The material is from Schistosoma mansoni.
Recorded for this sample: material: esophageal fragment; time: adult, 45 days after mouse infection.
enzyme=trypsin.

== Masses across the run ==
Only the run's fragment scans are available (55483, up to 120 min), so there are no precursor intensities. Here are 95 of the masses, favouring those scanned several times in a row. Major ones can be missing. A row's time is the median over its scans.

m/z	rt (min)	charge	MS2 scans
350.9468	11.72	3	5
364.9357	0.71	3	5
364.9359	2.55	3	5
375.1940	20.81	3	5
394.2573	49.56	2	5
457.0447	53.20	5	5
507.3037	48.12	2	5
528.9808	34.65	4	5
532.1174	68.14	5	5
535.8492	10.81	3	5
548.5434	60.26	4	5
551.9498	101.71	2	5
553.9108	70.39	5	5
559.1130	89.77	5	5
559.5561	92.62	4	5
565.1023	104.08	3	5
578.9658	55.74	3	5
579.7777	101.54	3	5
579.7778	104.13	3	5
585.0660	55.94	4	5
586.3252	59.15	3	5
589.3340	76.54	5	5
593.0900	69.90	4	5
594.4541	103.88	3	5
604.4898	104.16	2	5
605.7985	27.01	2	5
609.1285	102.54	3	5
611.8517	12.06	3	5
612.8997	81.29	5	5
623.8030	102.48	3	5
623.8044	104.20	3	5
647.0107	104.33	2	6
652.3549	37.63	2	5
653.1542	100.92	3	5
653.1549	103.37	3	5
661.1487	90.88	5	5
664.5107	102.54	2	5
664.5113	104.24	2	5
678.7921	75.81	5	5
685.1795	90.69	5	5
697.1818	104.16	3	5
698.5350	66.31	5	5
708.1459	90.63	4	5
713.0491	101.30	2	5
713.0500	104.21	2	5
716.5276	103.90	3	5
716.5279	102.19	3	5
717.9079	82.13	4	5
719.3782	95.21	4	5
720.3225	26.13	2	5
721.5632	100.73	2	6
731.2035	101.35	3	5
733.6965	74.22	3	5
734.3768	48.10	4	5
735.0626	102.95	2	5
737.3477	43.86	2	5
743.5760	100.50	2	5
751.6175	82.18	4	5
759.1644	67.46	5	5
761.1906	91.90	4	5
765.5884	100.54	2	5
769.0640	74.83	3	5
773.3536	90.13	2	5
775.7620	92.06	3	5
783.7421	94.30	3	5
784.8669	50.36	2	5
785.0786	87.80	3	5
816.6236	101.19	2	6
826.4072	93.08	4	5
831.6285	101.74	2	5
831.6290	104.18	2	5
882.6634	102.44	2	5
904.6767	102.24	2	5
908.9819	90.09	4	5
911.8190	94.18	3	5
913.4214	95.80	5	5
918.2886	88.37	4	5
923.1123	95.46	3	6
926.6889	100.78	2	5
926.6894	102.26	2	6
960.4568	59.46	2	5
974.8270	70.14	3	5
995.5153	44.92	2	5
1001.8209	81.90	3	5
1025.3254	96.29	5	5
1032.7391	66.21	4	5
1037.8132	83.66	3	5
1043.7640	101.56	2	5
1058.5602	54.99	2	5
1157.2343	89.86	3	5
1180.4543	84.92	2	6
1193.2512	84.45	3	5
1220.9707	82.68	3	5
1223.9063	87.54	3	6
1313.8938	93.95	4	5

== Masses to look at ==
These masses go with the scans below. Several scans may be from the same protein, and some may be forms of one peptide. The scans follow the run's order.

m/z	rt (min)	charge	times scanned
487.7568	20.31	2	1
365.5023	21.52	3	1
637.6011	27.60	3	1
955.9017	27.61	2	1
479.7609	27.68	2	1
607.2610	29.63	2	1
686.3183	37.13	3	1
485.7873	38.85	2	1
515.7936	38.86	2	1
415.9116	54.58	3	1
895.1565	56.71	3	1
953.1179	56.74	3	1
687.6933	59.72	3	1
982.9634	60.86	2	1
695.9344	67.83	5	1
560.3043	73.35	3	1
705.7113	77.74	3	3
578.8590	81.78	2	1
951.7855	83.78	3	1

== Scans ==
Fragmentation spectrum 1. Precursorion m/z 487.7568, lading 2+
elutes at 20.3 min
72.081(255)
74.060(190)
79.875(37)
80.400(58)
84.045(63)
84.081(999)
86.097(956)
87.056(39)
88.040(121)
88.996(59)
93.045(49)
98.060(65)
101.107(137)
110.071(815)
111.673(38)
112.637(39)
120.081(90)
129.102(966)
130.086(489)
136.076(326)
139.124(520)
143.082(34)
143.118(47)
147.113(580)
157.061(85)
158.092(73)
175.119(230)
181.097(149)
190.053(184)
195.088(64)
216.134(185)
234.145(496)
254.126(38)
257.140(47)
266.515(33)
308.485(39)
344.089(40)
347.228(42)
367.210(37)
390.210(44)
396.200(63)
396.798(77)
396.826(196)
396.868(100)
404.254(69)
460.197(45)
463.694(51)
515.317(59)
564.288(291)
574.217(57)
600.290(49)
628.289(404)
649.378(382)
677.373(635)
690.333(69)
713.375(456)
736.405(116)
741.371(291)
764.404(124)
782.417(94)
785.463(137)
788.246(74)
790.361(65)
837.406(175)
Fragment matches: 147.113 y1, 234.145 y2, 347.228 y3, 515.317 y5, 785.463 y7, 190.053 b1, 460.197 b3, 628.289 b5, 741.371 b6, 129.102 y1-H2O, 130.086 y1-NH3, 216.134 y2-H2O, 396.200 b3-CH4SO, 564.288 b5-CH4SO, 677.373 b6-CH4SO, 764.404 b7-CH4SO, 600.290 a5, 713.375 a6, 84.081 K-NH3 immonium, 86.097 L/I immonium, 87.056 N immonium, 101.107 K immonium
Matches:
  (ac)-M(ox)NRPAISK	firm

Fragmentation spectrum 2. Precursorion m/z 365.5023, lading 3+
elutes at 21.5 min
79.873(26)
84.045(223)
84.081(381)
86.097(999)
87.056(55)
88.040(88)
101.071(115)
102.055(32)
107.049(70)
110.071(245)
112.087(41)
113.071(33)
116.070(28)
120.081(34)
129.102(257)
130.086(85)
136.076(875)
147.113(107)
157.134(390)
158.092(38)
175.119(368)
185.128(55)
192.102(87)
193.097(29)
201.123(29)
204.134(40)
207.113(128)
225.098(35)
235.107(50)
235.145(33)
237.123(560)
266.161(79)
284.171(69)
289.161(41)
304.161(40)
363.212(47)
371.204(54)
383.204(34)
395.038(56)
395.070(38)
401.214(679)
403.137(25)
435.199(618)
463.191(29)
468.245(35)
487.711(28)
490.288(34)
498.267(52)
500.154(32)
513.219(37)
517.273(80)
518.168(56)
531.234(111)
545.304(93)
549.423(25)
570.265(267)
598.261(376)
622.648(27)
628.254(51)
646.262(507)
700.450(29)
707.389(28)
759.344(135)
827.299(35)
Fragment matches: 147.113 y1, 284.171 y2, 371.204 y3, 531.234 y4, 646.262 y5, 759.344 y6, 129.102 y1-H2O, 130.086 y1-NH3, 266.161 y2-H2O, 513.219 y4-H2O, 628.254 y5-H2O, 237.123 a2, 157.134 int(AL-CO), 185.128 int(AL), 207.113 int(YA-CO), 225.098 int(SH), 235.107 int(YA), 500.154 int(DC(cam)SH), 84.081 K-NH3 immonium, 86.097 L/I immonium, 88.040 D immonium, 110.071 H immonium, 136.076 Y immonium
Matches:
  TYALDC(cam)SHK	firm
Probable co-eluting peptide: YRDYPPER, 3+, precursor 365.85. Ions: 175.119 y1, 304.161 y2, 401.214 y3, 435.199 b3, 498.267 y4, 598.261 b4

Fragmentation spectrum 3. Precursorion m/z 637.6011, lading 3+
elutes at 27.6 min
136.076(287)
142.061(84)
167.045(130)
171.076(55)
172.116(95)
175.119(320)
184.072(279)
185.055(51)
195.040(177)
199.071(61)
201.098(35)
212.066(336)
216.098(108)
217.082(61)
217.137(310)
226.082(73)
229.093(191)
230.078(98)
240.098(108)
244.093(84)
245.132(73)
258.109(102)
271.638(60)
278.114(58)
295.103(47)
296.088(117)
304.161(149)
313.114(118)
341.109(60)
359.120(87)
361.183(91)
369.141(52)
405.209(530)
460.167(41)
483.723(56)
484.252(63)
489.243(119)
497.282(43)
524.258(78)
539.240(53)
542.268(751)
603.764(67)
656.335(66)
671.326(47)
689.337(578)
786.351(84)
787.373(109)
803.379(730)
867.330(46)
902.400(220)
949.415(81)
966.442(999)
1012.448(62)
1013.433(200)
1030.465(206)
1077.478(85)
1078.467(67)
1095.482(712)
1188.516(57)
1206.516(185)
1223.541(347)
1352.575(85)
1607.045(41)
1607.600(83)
Fragment matches: 175.119 y1, 304.161 y2, 405.209 y3, 542.268 y4, 271.638 y4²⁺, 689.337 y5, 803.379 y6, 966.442 y7, 483.723 y7²⁺, 1095.482 y8, 1223.541 y9, 1352.575 y10, 229.093 b2, 524.258 y4-H2O, 671.326 y5-H2O, 786.351 y6-NH3, 949.415 y7-NH3, 1077.478 y8-H2O, 1078.467 y8-NH3, 539.240 y8-H2O²⁺, 1206.516 y9-NH3, 603.764 y9-NH3²⁺, 212.066 b2-NH3, 313.114 b3-NH3, 201.098 a2, 199.071 int(TD-H2O), 216.098 int(NT), 217.082 int(TD), 226.082 int(NE-H2O), 230.078 int(DN), 240.098 int(EQ-H2O), 244.093 int(NE), 258.109 int(EQ), 278.114 int(YN), 341.109 int(DNE-H2O), 359.120 int(DNE), 460.167 int(TDNE), 136.076 Y immonium
Matches:
  NNTDNEQEYNFHTER	firm

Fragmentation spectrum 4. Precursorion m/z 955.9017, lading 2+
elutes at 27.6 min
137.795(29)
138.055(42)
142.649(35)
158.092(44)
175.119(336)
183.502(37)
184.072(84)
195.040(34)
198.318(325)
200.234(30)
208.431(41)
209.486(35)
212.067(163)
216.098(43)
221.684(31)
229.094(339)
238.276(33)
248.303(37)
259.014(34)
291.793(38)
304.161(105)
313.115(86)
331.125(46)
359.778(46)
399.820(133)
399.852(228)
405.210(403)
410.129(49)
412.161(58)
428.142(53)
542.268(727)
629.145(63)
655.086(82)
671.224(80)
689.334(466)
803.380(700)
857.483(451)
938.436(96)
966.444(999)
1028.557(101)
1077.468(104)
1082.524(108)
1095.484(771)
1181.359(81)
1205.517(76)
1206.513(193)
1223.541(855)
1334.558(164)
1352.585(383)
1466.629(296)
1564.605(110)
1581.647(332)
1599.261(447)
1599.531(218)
The same neutral mass as scan 3, at another charge and at about the same time. Recurring here: that scan's y3, y4, y5, y6, y7, y8, y9 and y10.
Fragment matches: 175.119 y1, 304.161 y2, 405.210 y3, 542.268 y4, 689.334 y5, 803.380 y6, 966.444 y7, 1095.484 y8, 1223.541 y9, 1352.585 y10, 1466.629 y11, 1581.647 y12, 229.094 b2, 158.092 y1-NH3, 1077.468 y8-H2O, 1206.513 y9-NH3, 212.067 b2-NH3, 313.115 b3-NH3, 428.142 b4-NH3, 671.224 b6-NH3, 216.098 int(NT), 331.125 int(NTD)
Matches:
  NNTDNEQEYNFHTER	firm

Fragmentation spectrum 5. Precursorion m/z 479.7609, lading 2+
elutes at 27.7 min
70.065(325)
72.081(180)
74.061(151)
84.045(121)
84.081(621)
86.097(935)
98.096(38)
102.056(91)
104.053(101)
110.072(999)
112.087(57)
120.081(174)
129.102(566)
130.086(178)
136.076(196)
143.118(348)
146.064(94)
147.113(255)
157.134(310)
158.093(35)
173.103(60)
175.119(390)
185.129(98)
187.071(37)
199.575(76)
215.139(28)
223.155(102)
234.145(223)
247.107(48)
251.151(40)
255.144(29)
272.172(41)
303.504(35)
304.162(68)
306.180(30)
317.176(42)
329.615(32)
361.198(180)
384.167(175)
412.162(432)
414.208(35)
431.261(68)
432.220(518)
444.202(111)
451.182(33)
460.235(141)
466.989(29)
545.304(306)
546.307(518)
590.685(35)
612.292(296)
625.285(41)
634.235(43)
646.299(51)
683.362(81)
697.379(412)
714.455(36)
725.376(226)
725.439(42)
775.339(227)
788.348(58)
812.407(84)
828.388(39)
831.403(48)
Relative to scan 1, this peptide measures about 15.99 Da lighter. The peaks in common include that scan's y1 and y2. Moved by the same mass: that scan's b3 to 444.202, b5 to 612.292, b6 to 725.376.
Fragment matches: 147.113 y1, 234.145 y2, 444.202 b3, 612.292 b5, 725.376 b6, 812.407 b7, 129.102 y1-H2O, 130.086 y1-NH3, 146.064 a1, 697.379 a6, 70.065 P immonium, 84.081 K-NH3 immonium, 86.097 L/I immonium, 104.053 M immonium, 112.087 R-NH3 immonium
Matches:
  (ac)-MNRPAISK	good

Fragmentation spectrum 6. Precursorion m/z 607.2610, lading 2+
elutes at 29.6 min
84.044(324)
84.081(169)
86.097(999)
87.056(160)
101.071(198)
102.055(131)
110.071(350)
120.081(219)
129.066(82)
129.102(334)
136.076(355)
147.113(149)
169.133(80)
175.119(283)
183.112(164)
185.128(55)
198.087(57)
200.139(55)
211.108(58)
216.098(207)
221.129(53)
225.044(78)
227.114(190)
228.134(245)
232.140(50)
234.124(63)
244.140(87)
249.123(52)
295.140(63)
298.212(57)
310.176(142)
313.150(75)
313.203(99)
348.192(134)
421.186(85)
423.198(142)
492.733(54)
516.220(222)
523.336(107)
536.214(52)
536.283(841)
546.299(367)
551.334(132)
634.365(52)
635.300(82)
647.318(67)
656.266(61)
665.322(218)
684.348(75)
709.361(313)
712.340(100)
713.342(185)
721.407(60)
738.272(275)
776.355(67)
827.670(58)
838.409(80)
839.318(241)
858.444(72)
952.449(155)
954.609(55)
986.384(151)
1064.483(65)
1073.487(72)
Fragment matches: 147.113 y1, 421.186 y3, 536.214 y4, 738.272 y6, 839.318 y7, 986.384 y8, 228.134 b2, 129.102 y1-H2O, 211.108 b2-NH3, 200.139 a2, 84.081 K-NH3 immonium, 86.097 L/I immonium, 87.056 N immonium, 120.081 F immonium
Matches:
  INFTSDDC(cam)NK	firm

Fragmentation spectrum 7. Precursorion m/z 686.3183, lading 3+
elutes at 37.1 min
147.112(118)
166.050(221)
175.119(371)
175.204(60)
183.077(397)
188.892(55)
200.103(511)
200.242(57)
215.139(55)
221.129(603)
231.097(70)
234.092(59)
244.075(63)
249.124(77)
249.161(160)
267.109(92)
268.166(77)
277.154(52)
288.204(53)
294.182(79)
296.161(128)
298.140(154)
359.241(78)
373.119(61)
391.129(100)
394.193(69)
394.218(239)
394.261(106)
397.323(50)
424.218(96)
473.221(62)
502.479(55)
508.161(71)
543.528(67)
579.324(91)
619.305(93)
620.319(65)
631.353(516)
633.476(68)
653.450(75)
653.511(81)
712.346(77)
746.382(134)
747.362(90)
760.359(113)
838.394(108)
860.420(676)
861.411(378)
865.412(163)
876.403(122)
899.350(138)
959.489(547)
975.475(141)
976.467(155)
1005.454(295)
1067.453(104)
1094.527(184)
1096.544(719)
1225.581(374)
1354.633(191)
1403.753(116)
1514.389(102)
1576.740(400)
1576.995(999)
Fragment matches: 175.119 y1, 631.353 y5, 746.382 y6, 860.420 y7, 959.489 y8, 1096.544 y9, 1225.581 y10, 1354.633 y11, 200.103 b2, 183.077 b2-NH3, 373.119 int(C(cam)TE-H2O), 391.129 int(C(cam)TE), 473.221 int(TELE)
Matches:
  AQC(cam)TELEEHVNDQLQSR	firm

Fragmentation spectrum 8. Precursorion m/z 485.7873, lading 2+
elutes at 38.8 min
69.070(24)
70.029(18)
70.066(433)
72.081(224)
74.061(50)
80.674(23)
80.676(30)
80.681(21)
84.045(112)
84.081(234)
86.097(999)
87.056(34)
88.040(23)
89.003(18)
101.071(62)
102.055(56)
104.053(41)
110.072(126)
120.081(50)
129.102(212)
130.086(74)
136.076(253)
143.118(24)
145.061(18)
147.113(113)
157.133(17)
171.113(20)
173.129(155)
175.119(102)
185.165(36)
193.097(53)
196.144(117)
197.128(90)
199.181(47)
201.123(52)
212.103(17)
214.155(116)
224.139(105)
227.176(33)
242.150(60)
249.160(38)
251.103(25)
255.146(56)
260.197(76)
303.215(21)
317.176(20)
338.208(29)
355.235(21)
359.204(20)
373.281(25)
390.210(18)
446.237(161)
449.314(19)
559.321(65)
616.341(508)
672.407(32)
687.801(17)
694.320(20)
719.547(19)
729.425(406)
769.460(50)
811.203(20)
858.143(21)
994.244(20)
Fragment matches: 175.119 y1, 359.204 y3, 446.237 y4, 559.321 y5, 616.341 y6, 729.425 y7, 242.150 b2, 355.235 b3, 255.146 y2-NH3, 224.139 b2-H2O, 338.208 b3-NH3, 101.071 a1, 214.155 a2, 143.118 int(IG-CO), 171.113 int(IG), 173.129 int(IS-CO), 199.181 int(LI-CO), 201.123 int(IS), 227.176 int(LI), 70.066 P immonium, 84.045 Q-NH3 immonium, 86.097 L/I immonium
Matches:
  QLIGISSPR	firm

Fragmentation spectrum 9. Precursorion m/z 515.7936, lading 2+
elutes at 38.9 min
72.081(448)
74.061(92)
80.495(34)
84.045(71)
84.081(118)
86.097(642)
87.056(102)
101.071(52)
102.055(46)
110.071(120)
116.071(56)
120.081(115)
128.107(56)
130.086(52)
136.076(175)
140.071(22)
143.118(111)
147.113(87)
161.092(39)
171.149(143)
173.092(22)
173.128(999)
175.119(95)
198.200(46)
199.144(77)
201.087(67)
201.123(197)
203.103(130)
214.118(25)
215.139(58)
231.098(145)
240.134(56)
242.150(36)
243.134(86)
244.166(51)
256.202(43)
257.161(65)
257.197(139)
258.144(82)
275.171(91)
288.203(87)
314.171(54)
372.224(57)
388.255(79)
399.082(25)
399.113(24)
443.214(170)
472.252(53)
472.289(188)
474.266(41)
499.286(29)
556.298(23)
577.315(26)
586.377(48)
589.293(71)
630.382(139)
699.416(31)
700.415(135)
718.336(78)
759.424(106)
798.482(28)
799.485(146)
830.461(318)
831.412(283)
Fragment matches: 147.113 y1, 275.171 y2, 388.255 y3, 630.382 y5, 759.424 y6, 830.461 y7, 201.123 b2, 130.086 y1-NH3, 257.161 y2-H2O, 258.144 y2-NH3, 499.286 y4-H2O, 173.128 a2, 244.166 a3, 314.171 int(IAE), 443.214 int(AEIE), 84.045 E-H2O immonium, 84.081 K-NH3 immonium, 86.097 L/I immonium, 101.071 Q immonium, 102.055 E immonium
Matches:
  SIAEIEIQK	firm

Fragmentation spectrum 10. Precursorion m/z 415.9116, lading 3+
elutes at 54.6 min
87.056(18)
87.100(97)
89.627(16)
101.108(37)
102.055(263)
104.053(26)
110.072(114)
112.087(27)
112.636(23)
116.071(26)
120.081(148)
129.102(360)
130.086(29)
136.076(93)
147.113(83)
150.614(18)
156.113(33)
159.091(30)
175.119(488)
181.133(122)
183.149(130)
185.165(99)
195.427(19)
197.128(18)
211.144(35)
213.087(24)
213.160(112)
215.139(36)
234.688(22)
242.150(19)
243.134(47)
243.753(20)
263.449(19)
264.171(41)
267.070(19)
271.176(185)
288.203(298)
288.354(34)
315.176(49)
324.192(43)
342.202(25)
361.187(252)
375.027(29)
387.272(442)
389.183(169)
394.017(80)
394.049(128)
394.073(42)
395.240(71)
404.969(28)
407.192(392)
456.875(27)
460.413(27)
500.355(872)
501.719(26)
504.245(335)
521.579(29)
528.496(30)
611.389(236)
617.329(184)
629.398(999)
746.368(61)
Fragment matches: 175.119 y1, 288.203 y2, 387.272 y3, 500.355 y4, 629.398 y5, 407.192 b3, 504.245 b4, 617.329 b5, 746.368 b6, 271.176 y2-NH3, 611.389 y5-H2O, 389.183 b3-H2O, 101.108 a1, 264.171 a2, 183.149 int(PI-CO), 185.165 int(LV-CO), 211.144 int(PI), 213.087 int(DP), 213.160 int(LV), 215.139 int(IE-CO), 243.134 int(IE), 324.192 int(ELV-H2O), 342.202 int(ELV), 102.055 E immonium, 112.087 R-NH3 immonium, 136.076 Y immonium
Matches:
  KYDPIELVLR	firm

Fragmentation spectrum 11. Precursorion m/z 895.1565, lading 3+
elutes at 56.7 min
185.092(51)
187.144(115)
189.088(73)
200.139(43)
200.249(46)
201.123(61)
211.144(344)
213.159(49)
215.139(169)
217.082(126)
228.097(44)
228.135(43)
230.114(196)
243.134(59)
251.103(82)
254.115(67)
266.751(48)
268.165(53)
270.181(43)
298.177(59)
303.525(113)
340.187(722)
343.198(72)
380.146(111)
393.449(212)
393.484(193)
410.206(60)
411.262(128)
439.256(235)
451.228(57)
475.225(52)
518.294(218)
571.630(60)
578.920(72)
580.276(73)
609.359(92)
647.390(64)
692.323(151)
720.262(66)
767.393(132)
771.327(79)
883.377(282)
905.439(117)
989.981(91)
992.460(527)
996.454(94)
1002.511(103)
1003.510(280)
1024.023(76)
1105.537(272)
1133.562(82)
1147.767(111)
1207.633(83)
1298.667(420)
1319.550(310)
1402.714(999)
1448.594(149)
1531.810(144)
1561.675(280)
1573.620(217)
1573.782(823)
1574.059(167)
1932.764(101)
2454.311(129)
Fragment matches: 692.323 y6, 905.439 y8, 992.460 y9, 1105.537 y10, 1402.714 y13, 1207.633 y23²⁺, 270.181 b3, 609.359 b6, 298.177 int(PSI), 340.187 int(PLE), 411.262 int(PSIL), 439.256 int(VPLE)
Matches:
  LGVPLEVSGTTVKPSILSNVQNESSK	good

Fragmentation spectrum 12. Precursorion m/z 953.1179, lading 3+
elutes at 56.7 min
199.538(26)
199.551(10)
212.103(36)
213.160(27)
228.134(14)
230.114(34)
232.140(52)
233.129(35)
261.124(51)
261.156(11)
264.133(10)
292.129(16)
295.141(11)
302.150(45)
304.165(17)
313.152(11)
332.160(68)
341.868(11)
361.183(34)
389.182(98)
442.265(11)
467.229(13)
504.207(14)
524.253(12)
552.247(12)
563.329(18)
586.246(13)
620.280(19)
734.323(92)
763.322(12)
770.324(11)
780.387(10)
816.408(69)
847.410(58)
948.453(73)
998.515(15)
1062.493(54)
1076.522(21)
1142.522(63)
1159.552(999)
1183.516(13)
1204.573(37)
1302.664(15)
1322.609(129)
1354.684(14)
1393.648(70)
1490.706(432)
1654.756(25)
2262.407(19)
Fragment matches: 232.140 y2, 361.183 y3, 620.280 y5, 734.323 y6, 847.410 y7, 948.453 y8, 1062.493 y9, 1159.552 y10, 1322.609 y11, 1393.648 y12, 1490.706 y13, 213.160 b2, 442.265 b4, 816.408 b8, 1076.522 b10, 1204.573 b11, 1142.522 y10-NH3, 212.103 int(PN), 228.134 int(LN), 230.114 int(TQ), 233.129 int(PY-CO), 261.124 int(PY), 264.133 int(YQ-CO), 292.129 int(YQ), 295.141 int(PNT-H2O), 313.152 int(PNT), 332.160 int(YPA), 389.182 int(PYQ), 504.207 int(DPYQ), 552.247 int(PYQY)
Matches:
  VLTQSATDPYQYPAYPNTLNC(cam)VEGR	firm

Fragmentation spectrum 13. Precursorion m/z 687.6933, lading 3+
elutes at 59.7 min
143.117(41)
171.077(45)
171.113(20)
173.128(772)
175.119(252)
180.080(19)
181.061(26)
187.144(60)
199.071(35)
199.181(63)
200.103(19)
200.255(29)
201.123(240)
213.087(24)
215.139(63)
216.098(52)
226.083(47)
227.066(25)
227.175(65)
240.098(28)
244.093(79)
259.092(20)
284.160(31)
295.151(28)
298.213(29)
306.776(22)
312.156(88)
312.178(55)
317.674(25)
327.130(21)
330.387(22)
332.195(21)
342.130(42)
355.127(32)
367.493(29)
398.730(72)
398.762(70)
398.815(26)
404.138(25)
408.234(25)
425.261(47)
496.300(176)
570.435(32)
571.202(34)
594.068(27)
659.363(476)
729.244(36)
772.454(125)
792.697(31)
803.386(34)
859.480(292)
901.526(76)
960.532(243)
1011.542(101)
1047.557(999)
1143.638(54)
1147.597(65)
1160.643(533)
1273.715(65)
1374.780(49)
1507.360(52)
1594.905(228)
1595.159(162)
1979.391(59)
Fragment matches: 175.119 y1, 312.178 y2, 425.261 y3, 496.300 y4, 659.363 y5, 772.454 y6, 859.480 y7, 960.532 y8, 1047.557 y9, 1160.643 y10, 1374.780 y12, 201.123 b2, 295.151 y2-NH3, 408.234 y3-NH3, 173.128 a2, 187.144 int(TL-CO), 199.181 int(LL-CO), 215.139 int(TL), 216.098 int(NE-CO), 226.083 int(NE-H2O), 227.175 int(LL), 244.093 int(NE)
Matches:
  SLNEQDTLLSTSLYALHR	firm

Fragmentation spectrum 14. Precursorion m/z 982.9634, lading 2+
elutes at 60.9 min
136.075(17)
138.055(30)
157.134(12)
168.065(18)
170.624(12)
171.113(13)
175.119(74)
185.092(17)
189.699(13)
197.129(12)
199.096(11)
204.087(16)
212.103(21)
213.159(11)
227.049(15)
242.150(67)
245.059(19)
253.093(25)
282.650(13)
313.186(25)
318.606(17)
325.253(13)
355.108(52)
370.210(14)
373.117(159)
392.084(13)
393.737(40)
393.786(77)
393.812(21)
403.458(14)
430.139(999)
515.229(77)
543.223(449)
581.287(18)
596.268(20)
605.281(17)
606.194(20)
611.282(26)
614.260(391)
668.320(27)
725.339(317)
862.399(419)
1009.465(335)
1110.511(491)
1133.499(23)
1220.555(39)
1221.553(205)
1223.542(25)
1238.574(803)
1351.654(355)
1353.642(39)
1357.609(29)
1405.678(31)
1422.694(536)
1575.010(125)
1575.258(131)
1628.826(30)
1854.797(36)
Fragment matches: 175.119 y1, 581.287 y4, 668.320 y5, 725.339 y6, 862.399 y7, 1009.465 y8, 1110.511 y9, 1238.574 y10, 1351.654 y11, 1422.694 y12, 245.059 b2, 373.117 b3, 430.139 b4, 543.223 b5, 614.260 b6, 1220.555 y10-H2O, 1221.553 y10-NH3, 611.282 y10-NH3²⁺, 1405.678 y12-NH3, 227.049 b2-H2O, 355.108 b3-H2O, 1223.542 b11-NH3, 515.229 a5, 171.113 int(GL), 242.150 int(IQ), 313.186 int(AIQ), 370.210 int(QGLA)
Matches:
  C(pyrocam)TQGLAIQTFHGSC(cam)FVR	fair

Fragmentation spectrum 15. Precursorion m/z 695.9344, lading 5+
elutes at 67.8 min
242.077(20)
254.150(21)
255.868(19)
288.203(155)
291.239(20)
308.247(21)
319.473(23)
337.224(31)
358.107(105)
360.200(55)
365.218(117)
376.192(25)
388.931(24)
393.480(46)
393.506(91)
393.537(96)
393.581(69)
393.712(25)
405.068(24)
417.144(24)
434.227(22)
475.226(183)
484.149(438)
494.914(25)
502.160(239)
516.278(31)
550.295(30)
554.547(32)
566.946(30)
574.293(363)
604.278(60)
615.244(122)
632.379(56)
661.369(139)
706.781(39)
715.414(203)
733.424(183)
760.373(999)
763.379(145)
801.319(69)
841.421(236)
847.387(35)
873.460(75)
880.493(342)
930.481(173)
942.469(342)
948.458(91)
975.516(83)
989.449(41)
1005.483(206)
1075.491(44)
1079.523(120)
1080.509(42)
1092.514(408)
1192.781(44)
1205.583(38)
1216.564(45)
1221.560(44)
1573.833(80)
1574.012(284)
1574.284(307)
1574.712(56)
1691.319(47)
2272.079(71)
Fragment matches: none made
Matches: no peptide assigned

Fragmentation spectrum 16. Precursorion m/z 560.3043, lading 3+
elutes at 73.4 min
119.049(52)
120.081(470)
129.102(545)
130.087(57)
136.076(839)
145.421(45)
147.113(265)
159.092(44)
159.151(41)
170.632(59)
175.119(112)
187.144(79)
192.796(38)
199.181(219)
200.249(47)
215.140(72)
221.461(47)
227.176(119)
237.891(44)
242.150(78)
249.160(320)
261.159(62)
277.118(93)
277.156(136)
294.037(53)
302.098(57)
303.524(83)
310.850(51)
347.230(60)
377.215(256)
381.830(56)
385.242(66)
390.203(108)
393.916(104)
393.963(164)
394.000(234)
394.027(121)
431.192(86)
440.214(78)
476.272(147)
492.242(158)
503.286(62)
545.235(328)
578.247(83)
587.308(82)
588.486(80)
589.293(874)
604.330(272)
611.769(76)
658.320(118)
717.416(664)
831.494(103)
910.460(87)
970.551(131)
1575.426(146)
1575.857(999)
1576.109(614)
Fragment matches: 147.113 y1, 347.230 y3, 476.272 y4, 604.330 y5, 717.416 y6, 277.156 b2, 578.247 b5, 129.102 y1-H2O, 130.087 y1-NH3, 587.308 y5-NH3, 970.551 y9-H2O, 249.160 a2, 302.098 int(EGD), 136.076 Y immonium
Matches:
  YLEGDLGTIIQESLK	firm
Probable co-eluting peptide: IIFELFNDVPDTTR, 3+, precursor 560.63. Ions: 175.119 y1, 227.176 b2, 377.215 y3, 492.242 y4, 503.286 b4, 589.293 y5

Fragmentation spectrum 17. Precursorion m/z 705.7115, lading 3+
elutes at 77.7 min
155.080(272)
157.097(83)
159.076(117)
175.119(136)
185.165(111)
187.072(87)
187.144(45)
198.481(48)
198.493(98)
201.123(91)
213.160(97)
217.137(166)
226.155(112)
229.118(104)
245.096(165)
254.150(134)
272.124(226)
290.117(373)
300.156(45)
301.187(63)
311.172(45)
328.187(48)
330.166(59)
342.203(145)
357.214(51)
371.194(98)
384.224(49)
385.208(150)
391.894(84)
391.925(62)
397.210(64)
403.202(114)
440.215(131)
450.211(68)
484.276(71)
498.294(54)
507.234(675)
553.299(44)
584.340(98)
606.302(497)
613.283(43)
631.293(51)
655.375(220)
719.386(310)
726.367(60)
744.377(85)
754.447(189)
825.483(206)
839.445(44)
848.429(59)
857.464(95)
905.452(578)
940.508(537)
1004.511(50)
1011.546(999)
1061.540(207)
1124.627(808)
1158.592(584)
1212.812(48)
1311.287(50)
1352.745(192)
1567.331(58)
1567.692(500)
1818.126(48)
Fragment matches: none made
Matches: unidentified

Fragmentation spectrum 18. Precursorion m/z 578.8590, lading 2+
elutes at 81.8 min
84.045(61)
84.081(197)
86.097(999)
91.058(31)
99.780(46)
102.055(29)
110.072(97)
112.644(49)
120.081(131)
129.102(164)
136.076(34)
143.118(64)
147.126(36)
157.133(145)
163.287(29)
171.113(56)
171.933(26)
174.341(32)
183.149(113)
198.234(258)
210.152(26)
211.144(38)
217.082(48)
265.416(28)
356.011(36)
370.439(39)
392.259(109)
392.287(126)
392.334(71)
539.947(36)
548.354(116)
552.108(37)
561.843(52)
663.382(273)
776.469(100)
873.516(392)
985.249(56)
Fragment matches: 548.354 y4, 663.382 y5, 776.469 y6, 873.516 y7, 171.113 b2, 143.118 a2, 183.149 int(LP-CO), 211.144 int(LP), 86.097 L/I immonium, 120.081 F immonium
Matches:
  GLLPIDLFLR	firm

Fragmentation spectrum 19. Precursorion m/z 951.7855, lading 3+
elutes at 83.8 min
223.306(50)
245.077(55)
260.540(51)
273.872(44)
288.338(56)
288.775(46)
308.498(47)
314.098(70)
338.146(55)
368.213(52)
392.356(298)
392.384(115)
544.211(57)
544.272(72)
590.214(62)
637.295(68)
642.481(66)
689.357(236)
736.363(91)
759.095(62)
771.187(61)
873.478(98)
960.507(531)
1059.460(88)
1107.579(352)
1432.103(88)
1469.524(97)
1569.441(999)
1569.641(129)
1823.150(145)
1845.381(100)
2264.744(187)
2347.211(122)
Fragment matches: 689.357 y6, 873.478 y8, 960.507 y9, 1107.579 y10, 314.098 b3-NH3, 590.214 b5-NH3, 1059.460 b9-NH3
Matches:
  QSDEFVEQLHSMSDLFSAISEQAVR	tentative

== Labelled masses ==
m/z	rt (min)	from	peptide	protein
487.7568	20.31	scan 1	(ac)-M(ox)NRPAISK	C2 NT-type domain-containing protein (G4VLA4)
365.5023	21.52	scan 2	TYALDC(cam)SHK	Protein transport protein Sec24B (A0A5K4F275)
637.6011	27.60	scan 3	NNTDNEQEYNFHTER	C2 NT-type domain-containing protein (G4VLA4)
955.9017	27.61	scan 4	NNTDNEQEYNFHTER	C2 NT-type domain-containing protein (G4VLA4)
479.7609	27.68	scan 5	(ac)-MNRPAISK	C2 NT-type domain-containing protein (G4VLA4)
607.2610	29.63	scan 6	INFTSDDC(cam)NK	Protein transport protein Sec24B (A0A5K4F275)
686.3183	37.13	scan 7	AQC(cam)TELEEHVNDQLQSR	Plectin (A0A5K4F5Q6)
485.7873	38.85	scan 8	QLIGISSPR	Protein transport protein Sec24B (A0A5K4F275)
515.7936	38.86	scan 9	SIAEIEIQK	C2 NT-type domain-containing protein (G4VLA4)
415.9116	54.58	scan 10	KYDPIELVLR	C2 NT-type domain-containing protein (G4VLA4)
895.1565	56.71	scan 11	LGVPLEVSGTTVKPSILSNVQNESSK	Plectin (A0A5K4F5Q6)
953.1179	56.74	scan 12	VLTQSATDPYQYPAYPNTLNC(cam)VEGR	Protein transport protein Sec24B (A0A5K4F275)
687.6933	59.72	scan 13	SLNEQDTLLSTSLYALHR	Plectin (A0A5K4F5Q6)
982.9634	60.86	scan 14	C(pyrocam)TQGLAIQTFHGSC(cam)FVR (uncertain)	Protein transport protein Sec24B (A0A5K4F275), if the peptide is right
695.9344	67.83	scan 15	unknown	-
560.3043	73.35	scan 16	YLEGDLGTIIQESLK	C2 NT-type domain-containing protein (G4VLA4)
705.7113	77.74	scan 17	unknown	-
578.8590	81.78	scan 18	GLLPIDLFLR	Plectin (A0A5K4F5Q6)
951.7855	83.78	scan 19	QSDEFVEQLHSMSDLFSAISEQAVR (uncertain)	Plectin (A0A5K4F5Q6), if the peptide is right

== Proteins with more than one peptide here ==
- Scans 1, 3, 4, 5, 9, 10 and 16: 5 peptides of C2 NT-type domain-containing protein (G4VLA4). These scans cover residues 1-8, 43-52, 88-102, 106-114 and 214-228 of its 281 residues.
- Scans 2, 6, 8 and 12: 4 peptides of Protein transport protein Sec24B (A0A5K4F275). These scans cover residues 49-73, 718-726, 779-788 and 1124-1132 of its 1230 residues. Scan 14 may belong here too.
- Scans 7, 11, 13 and 18: 4 peptides of Plectin (A0A5K4F5Q6). These scans cover residues 429-438, 1189-1223 and 5446-5471 of its 7271 residues. Scan 19 may belong here too.